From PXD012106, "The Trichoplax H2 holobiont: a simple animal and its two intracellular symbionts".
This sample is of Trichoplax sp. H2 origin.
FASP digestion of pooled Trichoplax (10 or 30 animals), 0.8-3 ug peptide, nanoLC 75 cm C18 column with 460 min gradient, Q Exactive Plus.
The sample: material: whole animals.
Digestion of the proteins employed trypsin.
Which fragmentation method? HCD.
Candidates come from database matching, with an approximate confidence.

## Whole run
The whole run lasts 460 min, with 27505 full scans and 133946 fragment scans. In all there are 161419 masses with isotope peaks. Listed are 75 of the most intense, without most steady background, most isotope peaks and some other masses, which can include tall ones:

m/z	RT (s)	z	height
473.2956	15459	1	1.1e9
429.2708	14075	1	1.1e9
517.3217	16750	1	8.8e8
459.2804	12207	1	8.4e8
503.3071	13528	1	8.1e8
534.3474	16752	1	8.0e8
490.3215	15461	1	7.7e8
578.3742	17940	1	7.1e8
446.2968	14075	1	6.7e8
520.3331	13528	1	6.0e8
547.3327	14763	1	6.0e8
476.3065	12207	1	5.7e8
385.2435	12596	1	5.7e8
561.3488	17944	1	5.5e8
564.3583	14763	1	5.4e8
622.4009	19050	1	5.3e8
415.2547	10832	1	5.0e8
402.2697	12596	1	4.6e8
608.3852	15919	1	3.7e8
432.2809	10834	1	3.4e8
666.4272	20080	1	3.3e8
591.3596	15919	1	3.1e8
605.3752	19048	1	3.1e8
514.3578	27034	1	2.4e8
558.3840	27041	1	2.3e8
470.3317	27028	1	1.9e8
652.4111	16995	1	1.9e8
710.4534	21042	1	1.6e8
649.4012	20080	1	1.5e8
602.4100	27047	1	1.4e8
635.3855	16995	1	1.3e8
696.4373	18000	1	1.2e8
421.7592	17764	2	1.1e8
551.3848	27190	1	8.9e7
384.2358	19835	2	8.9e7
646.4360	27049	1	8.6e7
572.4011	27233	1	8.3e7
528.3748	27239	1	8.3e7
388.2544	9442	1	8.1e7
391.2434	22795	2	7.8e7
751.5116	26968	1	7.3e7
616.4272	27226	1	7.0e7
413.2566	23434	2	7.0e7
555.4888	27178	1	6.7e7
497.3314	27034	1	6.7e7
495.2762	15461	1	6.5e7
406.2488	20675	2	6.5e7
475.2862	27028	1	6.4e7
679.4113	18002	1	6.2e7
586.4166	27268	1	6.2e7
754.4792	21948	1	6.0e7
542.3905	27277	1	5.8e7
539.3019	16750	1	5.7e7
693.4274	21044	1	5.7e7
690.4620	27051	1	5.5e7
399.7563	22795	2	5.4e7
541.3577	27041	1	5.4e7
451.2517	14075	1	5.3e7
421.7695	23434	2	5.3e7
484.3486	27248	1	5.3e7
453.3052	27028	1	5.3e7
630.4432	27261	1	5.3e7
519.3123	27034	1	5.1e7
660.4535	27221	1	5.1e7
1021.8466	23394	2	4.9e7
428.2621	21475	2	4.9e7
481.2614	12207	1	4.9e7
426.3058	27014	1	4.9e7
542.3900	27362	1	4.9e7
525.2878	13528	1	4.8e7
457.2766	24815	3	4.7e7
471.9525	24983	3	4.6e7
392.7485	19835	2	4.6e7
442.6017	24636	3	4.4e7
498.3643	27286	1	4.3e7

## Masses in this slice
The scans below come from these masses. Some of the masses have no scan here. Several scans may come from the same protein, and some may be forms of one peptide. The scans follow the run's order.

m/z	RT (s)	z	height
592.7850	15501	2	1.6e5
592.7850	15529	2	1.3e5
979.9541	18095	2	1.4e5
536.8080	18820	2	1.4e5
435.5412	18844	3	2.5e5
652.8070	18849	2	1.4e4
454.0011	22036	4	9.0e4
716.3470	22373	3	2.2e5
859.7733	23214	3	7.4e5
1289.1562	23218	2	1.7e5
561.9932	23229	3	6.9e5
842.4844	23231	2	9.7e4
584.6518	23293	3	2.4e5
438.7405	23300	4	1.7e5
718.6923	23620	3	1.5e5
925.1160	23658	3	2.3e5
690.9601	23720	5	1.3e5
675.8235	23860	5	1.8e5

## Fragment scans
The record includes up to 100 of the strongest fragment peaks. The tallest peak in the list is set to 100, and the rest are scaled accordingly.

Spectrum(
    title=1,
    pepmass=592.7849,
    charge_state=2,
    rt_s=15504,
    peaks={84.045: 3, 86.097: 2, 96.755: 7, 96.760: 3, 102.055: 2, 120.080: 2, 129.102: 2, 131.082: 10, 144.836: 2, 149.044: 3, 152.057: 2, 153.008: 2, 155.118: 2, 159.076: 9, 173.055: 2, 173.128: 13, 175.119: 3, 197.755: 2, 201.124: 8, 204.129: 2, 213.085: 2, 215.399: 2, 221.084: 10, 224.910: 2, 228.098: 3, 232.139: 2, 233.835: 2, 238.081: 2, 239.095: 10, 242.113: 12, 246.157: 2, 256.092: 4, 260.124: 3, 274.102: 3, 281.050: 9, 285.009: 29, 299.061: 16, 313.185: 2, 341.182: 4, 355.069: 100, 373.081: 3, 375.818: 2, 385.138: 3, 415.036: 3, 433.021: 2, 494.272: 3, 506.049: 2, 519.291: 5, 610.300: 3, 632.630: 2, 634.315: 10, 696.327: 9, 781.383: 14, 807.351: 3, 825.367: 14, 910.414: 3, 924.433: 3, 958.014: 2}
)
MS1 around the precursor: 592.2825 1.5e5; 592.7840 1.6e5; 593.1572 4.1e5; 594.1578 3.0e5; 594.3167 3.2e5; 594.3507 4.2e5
Interpretation: TSAHDEIANAR
Estimated confidence: very likely
Peaks accounted for:
imm. E-H2O: 84.05
imm. L/I: 86.10
imm. E: 102.06
y1: 175.12
b3-H2O: 242.11
y2: 246.16
b3: 260.12
b8-H2O: 807.35
b8: 825.37

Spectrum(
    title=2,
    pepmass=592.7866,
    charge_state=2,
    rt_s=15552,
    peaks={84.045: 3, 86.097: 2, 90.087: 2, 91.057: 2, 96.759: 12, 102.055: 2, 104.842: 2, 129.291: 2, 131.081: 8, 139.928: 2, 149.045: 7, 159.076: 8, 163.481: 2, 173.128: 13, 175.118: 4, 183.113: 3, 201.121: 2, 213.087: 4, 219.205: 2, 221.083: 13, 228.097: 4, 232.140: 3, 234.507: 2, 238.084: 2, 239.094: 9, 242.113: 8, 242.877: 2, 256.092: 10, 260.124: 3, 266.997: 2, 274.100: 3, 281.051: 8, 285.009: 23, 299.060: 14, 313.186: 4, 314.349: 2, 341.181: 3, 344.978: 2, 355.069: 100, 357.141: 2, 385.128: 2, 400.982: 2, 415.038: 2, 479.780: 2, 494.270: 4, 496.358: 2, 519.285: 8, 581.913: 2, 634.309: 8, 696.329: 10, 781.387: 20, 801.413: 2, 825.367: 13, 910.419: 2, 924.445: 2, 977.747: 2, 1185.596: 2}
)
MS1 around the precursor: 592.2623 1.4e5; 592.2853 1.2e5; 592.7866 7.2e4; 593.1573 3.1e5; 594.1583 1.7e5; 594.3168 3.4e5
Same precursor as scan 1. The peaks in common include scan 1's b3, b8 and y1.
Interpretation: TSAHDEIANAR
Estimated confidence: very likely
Peaks accounted for:
imm. E-H2O: 84.05
imm. L/I: 86.10
imm. E: 102.06
y1: 175.12
b3-H2O: 242.11
b3: 260.12
b8: 825.37

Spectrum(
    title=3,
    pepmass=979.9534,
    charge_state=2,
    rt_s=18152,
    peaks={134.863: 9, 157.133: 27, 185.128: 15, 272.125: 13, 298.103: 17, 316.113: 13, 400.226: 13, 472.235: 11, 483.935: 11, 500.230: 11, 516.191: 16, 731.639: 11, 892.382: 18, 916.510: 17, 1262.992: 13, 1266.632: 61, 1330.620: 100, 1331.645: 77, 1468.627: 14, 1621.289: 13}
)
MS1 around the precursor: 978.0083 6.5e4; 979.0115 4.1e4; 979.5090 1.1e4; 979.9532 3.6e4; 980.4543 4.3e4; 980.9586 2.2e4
Interpretation: AIEDAEPVELSEEM(ox)GAPR
Estimated confidence: very likely
Peaks accounted for:
a2: 157.13
b2: 185.13
EDA-H2O internal: 298.10
EDA internal: 316.11
y4: 400.23
a5: 472.24
b5: 500.23
y8: 892.38
y12: 1330.62

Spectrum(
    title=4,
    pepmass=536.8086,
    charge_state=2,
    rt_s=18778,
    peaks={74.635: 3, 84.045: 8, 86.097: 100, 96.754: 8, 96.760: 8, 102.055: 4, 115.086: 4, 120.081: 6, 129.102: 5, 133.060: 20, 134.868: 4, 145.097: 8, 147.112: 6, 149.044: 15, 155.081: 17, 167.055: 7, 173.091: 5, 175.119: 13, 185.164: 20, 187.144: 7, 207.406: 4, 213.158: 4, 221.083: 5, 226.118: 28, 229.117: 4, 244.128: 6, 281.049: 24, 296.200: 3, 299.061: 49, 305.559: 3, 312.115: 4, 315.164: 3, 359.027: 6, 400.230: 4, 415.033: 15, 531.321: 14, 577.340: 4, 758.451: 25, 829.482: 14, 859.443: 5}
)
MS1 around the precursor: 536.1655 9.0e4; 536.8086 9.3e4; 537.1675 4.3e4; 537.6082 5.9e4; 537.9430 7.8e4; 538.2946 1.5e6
Interpretation: ATAAGGLGSIVR
Estimated confidence: very likely
Peaks accounted for:
imm. L/I: 86.10
a2: 145.10
b2-H2O: 155.08
b2: 173.09
y1: 175.12
IV-CO internal: 185.16
IV internal: 213.16
b3-H2O: 226.12
b3: 244.13
b4: 315.16
y5: 531.32
y8: 758.45
y9: 829.48

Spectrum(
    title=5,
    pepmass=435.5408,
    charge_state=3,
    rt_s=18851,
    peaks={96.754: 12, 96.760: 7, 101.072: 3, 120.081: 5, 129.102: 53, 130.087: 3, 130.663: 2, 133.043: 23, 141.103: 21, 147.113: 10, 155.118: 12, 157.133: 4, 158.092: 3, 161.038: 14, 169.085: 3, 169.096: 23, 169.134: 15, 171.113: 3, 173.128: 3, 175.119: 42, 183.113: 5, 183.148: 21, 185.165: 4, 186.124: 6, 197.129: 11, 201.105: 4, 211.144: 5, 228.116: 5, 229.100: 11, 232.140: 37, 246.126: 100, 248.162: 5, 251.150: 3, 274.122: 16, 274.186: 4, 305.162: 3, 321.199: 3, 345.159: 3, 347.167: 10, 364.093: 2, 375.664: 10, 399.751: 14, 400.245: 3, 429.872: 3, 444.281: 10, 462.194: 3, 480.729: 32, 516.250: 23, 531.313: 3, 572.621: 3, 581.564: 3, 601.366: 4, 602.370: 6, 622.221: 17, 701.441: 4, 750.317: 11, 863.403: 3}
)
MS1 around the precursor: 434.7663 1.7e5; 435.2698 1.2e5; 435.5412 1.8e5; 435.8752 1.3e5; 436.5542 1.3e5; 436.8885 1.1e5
Interpretation: C(cam)IAPIKC(cam)DDGR
Estimated confidence: near certain
Peaks accounted for:
a1: 133.04
AP-CO internal: 141.10
y1-NH3: 158.09
AP internal: 169.10
y1: 175.12
PI-CO internal: 183.15
PI internal: 211.14
y2: 232.14
a2: 246.13
b2: 274.12
b3: 345.16
y3: 347.17
y6 2+: 375.66
y4: 462.19
y8 2+: 480.73
y9 2+: 516.25
y5: 622.22
y6: 750.32
y7: 863.40

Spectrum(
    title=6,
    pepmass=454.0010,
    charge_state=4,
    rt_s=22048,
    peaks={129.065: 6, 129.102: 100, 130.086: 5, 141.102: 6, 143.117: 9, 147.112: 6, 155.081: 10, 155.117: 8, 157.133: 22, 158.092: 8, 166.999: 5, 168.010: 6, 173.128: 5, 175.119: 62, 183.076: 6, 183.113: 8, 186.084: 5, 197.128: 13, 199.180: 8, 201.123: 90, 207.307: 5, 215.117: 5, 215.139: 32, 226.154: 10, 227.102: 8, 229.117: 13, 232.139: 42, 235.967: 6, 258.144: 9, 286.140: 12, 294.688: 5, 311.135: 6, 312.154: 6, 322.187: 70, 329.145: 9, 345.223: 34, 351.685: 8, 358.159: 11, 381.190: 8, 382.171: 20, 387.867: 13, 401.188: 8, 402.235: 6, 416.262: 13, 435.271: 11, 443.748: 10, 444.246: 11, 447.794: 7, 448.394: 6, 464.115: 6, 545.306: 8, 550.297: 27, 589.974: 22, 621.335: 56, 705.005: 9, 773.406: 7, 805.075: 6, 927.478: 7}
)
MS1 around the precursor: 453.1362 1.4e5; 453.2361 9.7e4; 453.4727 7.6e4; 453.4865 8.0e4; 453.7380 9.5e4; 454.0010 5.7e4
Interpretation: DLEIGKKNEIQEAIGR
Estimated confidence: very likely
Peaks accounted for:
y1-NH3: 158.09
y1: 175.12
a2: 201.12
y2-NH3: 215.12
b2: 229.12
y2: 232.14
QEA-H2O internal: 311.14
QEA internal: 329.15
y3: 345.22
b3: 358.16
y4: 416.26
y5: 545.31

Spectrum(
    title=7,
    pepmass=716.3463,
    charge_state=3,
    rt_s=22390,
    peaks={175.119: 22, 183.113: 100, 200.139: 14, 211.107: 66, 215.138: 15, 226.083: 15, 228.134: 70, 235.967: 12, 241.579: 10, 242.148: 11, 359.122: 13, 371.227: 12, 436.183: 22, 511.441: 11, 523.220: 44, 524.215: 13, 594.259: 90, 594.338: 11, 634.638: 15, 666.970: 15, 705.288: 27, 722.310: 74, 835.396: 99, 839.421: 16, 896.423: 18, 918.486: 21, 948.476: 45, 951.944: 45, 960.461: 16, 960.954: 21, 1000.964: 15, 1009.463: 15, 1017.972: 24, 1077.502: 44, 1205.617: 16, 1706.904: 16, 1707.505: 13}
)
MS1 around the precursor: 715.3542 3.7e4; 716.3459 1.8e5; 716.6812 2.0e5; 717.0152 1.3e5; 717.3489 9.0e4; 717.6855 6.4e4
Interpretation: LNQDNDELKEILQASC(cam)EK
Estimated confidence: near certain
Peaks accounted for:
a2: 200.14
b2-NH3: 211.11
b2: 228.13
LQ internal: 242.15
NDE internal: 359.12
ELK internal: 371.23
y3: 436.18
y4: 523.22
y5: 594.26
y6-NH3: 705.29
y6: 722.31
y7: 835.40
y15 2+: 896.42
y8: 948.48
y16-NH3 2+: 951.94
y16 2+: 960.46
b17 2+: 1000.96
y10: 1205.62

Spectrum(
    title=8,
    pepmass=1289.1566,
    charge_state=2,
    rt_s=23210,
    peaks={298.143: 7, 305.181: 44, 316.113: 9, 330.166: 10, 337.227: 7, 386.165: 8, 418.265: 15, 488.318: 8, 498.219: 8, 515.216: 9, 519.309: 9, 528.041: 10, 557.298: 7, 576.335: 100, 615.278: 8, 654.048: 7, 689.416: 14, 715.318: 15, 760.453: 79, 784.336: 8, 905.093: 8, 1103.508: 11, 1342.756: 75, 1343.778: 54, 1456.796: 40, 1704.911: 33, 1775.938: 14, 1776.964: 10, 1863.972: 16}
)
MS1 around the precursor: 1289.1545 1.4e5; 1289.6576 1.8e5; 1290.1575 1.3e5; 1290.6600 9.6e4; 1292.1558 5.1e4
Interpretation: SIEEGAQSATFNPSGDLIAIGTITGK
Estimated confidence: very likely
Peaks accounted for:
y3: 305.18
EEG internal: 316.11
b3: 330.17
EGAQ internal: 386.17
y4: 418.27
b5-H2O: 498.22
y5: 519.31
y6: 576.34
y7: 689.42
b7: 715.32
y8: 760.45
b8-H2O: 784.34
b11-H2O: 1103.51
y14: 1342.76
y15: 1456.80
y17: 1704.91
y18: 1775.94

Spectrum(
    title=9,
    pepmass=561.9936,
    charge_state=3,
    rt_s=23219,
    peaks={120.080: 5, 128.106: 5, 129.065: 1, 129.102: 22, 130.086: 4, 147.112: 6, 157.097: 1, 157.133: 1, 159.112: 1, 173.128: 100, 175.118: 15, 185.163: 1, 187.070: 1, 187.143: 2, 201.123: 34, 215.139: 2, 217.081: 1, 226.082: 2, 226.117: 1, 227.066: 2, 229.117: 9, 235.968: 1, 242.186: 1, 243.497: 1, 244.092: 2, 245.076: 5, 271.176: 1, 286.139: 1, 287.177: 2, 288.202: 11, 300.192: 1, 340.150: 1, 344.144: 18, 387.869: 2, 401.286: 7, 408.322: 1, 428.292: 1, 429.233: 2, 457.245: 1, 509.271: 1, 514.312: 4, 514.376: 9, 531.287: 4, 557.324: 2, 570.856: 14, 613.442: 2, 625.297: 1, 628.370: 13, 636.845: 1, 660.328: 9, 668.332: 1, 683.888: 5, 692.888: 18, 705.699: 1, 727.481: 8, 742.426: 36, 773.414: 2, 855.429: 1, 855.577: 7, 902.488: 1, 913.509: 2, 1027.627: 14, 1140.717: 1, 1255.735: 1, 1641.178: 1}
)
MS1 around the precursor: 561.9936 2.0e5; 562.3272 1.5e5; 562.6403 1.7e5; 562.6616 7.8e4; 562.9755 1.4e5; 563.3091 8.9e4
Interpretation: SIVEDIGDKNVLLLR
Estimated confidence: near certain
Peaks accounted for:
a2: 173.13
y1: 175.12
b2: 201.12
ED-CO internal: 217.08
ED-H2O internal: 227.07
VE internal: 229.12
ED internal: 245.08
y2-NH3: 271.18
DIG internal: 286.14
y2: 288.20
b3: 300.19
VED internal: 344.14
y3: 401.29
y7 2+: 428.29
b4: 429.23
y9 2+: 514.31
y4: 514.38
y10 2+: 570.86
y5: 613.44
y11 2+: 628.37
y12-H2O 2+: 683.89
y12 2+: 692.89
y6: 727.48
y13 2+: 742.43
y7: 855.58
y9: 1027.63
y10: 1140.72
y11: 1255.74
Looks chimeric with: KVDITINEIEQDLR/3 at m/z 562.64, with y4 531.29, b5 557.32, y5 660.33, y6 773.41

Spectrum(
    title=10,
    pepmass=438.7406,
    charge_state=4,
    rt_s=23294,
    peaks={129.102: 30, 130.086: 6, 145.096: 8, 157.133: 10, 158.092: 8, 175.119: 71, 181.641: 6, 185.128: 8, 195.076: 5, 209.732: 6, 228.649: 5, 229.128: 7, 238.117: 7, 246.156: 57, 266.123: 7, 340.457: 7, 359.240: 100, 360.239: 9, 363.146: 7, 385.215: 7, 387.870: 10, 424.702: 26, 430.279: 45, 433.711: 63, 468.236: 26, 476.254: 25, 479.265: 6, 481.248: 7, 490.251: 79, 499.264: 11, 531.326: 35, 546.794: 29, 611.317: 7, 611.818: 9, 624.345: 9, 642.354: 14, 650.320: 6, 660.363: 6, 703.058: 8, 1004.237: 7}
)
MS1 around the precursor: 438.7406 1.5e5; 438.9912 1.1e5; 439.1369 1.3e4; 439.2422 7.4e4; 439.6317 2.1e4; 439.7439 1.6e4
Interpretation: HQDDRITILETALAR
Estimated confidence: near certain
Peaks accounted for:
AL-CO internal: 157.13
y1-NH3: 158.09
y1: 175.12
AL internal: 185.13
y2-NH3: 229.13
y2: 246.16
b2: 266.12
y3: 359.24
b3-H2O: 363.15
b7-H2O 2+: 424.70
y4: 430.28
b7 2+: 433.71
b8-H2O 2+: 481.25
b8 2+: 490.25
y5: 531.33
b9 2+: 546.79
b10 2+: 611.32
b10 2+ M+1: 611.82
y6-H2O: 642.35
y6: 660.36

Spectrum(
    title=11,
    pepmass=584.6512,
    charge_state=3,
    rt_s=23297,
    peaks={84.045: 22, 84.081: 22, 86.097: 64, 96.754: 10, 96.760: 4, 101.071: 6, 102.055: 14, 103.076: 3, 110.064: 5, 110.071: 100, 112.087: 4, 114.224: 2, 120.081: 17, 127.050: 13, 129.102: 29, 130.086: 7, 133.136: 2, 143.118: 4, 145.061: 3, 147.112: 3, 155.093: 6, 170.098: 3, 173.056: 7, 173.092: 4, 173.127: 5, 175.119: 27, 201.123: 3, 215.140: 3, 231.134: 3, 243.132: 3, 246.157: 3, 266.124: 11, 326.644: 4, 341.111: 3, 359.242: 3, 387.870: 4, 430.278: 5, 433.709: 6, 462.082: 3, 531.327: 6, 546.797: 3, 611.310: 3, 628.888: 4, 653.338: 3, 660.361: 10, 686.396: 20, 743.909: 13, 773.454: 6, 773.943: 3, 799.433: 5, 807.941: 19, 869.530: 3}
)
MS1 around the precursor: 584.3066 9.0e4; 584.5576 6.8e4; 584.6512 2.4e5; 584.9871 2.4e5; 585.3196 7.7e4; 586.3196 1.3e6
The same neutral mass as scan 10, in a different charge state and at about the same time. Shared peaks include scan 10's b9 2+, b10 2+, y1, y2, y3, y4, y5 and y6.
Interpretation: HQDDRITILETALAR
Estimated confidence: near certain
Peaks accounted for:
imm. E-H2O: 84.05
imm. L/I: 86.10
imm. Q: 101.07
imm. E: 102.06
imm. H: 110.07
imm. R-NH3: 112.09
TA internal: 173.09
y1: 175.12
IT internal: 215.14
LE internal: 243.13
y2: 246.16
b2: 266.12
b5 2+: 326.64
y3: 359.24
y4: 430.28
b7 2+: 433.71
y5: 531.33
b9 2+: 546.80
b10 2+: 611.31
y11 2+: 628.89
b11-NH3 2+: 653.34
y6: 660.36
y12 2+: 686.40
y13 2+: 743.91
y7: 773.45
y14-NH3 2+: 799.43
y14 2+: 807.94

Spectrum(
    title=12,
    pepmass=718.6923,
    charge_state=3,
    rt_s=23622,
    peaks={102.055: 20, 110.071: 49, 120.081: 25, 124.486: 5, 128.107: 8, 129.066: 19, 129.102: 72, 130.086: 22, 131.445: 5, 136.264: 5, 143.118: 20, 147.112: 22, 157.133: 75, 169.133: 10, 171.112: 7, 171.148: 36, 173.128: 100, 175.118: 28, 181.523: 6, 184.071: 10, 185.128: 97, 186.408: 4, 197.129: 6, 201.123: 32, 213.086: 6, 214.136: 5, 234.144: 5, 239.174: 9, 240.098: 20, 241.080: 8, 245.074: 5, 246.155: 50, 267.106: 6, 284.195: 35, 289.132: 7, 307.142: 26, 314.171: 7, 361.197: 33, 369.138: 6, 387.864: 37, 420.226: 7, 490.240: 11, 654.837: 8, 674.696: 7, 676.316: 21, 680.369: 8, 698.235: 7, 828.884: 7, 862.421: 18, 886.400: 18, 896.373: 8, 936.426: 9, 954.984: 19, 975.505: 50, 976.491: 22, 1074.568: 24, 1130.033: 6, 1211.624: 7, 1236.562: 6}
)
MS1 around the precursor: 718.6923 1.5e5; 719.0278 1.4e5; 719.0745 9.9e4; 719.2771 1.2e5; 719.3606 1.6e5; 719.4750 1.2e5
Interpretation: LAVVDESNDHVLSVWEWR
Estimated confidence: near certain
Peaks accounted for:
imm. E: 102.06
imm. H: 110.07
a2: 157.13
y1: 175.12
b2: 185.13
b3: 284.20
VVD internal: 314.17
y2: 361.20
y3: 490.24
y4: 676.32
y13 2+: 828.88
y6: 862.42
y14 2+: 886.40
y7: 975.51
y8: 1074.57
y9: 1211.62

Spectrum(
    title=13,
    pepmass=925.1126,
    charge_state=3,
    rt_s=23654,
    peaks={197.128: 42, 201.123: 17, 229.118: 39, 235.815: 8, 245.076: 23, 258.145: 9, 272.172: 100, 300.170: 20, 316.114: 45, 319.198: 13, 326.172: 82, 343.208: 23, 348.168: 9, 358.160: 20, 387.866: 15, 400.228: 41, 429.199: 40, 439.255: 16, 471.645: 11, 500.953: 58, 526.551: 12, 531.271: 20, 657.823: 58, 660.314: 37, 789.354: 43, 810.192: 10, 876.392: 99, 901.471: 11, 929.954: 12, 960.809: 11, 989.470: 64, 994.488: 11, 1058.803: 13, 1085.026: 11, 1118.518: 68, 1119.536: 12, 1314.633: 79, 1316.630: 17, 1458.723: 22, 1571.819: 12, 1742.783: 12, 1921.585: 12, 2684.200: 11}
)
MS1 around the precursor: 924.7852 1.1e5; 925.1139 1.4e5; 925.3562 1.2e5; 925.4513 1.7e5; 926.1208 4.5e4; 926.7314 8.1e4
Interpretation: LWDSSLKAIEDAEPVELSEEMGAPR isolated at M+1
Estimated confidence: very likely
Peaks accounted for:
PV internal: 197.13
SL internal: 201.12
VE internal: 229.12
ED internal: 245.08
y2: 272.17
b2: 300.17
EDA internal: 316.11
EPV internal: 326.17
y3: 343.21
IED internal: 358.16
y4: 400.23
AIED internal: 429.20
PVEL internal: 439.26
y5: 531.27
y12 2+: 657.82
y6: 660.31
y7: 789.35
y8: 876.39
b8: 901.47
y9: 989.47
y10: 1118.52
y12: 1314.63
b13: 1458.72

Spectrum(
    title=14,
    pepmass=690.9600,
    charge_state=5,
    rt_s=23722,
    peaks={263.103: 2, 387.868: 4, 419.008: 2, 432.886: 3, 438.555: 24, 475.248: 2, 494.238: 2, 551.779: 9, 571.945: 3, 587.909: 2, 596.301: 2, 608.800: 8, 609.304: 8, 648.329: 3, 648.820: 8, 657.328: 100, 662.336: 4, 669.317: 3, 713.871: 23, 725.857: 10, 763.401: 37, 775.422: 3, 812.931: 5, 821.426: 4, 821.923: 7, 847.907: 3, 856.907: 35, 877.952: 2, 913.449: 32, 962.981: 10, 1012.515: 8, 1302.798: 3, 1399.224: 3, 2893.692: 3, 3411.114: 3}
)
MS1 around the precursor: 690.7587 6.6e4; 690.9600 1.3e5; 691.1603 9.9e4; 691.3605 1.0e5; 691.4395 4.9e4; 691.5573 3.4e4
Interpretation: ITEELKDAHEGNIFDLVVLPNGEIVSGGGRDR isolated at M+1
Estimated confidence: very likely
Peaks accounted for:
FD internal: 263.10
y13 3+: 438.56
y11 2+: 551.78
y12 2+: 608.80
b16 3+: 609.30
y13-H2O 2+: 648.33
y13-NH3 2+: 648.82
y13 2+: 657.33
b12 2+: 669.32
y14 2+: 713.87
b13 2+: 725.86
y15 2+: 763.40
y16 2+: 812.93
b15-H2O 2+: 847.91
b15 2+: 856.91
b16 2+: 913.45
b17 2+: 962.98
b18 2+: 1012.52

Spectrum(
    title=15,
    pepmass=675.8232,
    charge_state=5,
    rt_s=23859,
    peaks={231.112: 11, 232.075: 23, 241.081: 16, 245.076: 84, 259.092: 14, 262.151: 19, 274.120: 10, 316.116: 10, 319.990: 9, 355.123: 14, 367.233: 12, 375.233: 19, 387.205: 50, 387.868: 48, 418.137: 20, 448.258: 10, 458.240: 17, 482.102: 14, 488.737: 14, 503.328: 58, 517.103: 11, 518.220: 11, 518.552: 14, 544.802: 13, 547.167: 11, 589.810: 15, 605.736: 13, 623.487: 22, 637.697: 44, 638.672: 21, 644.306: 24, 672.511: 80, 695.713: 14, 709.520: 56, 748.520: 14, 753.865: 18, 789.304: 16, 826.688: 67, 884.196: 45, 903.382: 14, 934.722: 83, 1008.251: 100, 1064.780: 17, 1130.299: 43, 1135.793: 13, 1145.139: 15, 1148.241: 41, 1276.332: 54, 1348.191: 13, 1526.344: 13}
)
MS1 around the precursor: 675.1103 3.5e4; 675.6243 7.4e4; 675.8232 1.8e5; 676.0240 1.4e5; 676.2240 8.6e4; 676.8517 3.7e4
Interpretation: unassigned

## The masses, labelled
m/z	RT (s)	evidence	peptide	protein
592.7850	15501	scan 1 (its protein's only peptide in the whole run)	TSAHDEIANAR	C2 domain-containing protein (B3S155) (rests on one peptide)
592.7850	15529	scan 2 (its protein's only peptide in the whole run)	TSAHDEIANAR	C2 domain-containing protein (B3S155) (rests on one peptide)
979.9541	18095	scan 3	AIEDAEPVELSEEM(ox)GAPR	Uncharacterized protein (B3SAR2)
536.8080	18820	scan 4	ATAAGGLGSIVR	Actin-related protein 2/3 complex subunit 5 (B3RPC6)
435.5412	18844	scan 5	C(cam)IAPIKC(cam)DDGR	Uncharacterized protein (B3SAR2)
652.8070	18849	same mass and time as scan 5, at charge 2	C(cam)IAPIKC(cam)DDGR	Uncharacterized protein (B3SAR2)
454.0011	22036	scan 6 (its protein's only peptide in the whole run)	DLEIGKKNEIQEAIGR	Outer dynein arm-docking complex subunit 4 (B3S849) (rests on one peptide)
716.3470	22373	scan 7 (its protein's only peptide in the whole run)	LNQDNDELKEILQASC(cam)EK	PDZ GRASP-type domain-containing protein (B3RRG0) (rests on one peptide)
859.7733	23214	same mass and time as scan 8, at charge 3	SIEEGAQSATFNPSGDLIAIGTITGK	Uncharacterized protein (B3SAR2)
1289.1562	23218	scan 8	SIEEGAQSATFNPSGDLIAIGTITGK	Uncharacterized protein (B3SAR2)
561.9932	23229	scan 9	SIVEDIGDKNVLLLR	Class II aldolase/adducin N-terminal domain-containing protein (B3RT80)
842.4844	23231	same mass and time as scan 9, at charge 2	SIVEDIGDKNVLLLR	Class II aldolase/adducin N-terminal domain-containing protein (B3RT80)
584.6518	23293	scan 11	HQDDRITILETALAR	Uncharacterized protein (B3SAR2)
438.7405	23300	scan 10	HQDDRITILETALAR	Uncharacterized protein (B3SAR2)
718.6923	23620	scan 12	LAVVDESNDHVLSVWEWR	Uncharacterized protein (B3SAR2)
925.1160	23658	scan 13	LWDSSLKAIEDAEPVELSEEMGAPR isolated at M+1	Uncharacterized protein (B3SAR2)
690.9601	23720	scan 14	ITEELKDAHEGNIFDLVVLPNGEIVSGGGRDR isolated at M+1	Uncharacterized protein (B3SAR2)
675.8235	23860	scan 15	unknown	-

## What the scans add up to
- Scans 3, 5, 8, 10, 11, 12, 13 and 14: 7 peptides of Uncharacterized protein (TRIADDRAFT_63428, B3SAR2, Trichoplax adhaerens). These scans cover residues 36-50, 247-264, 357-388, 392-427 and 498-523 of its 735 residues.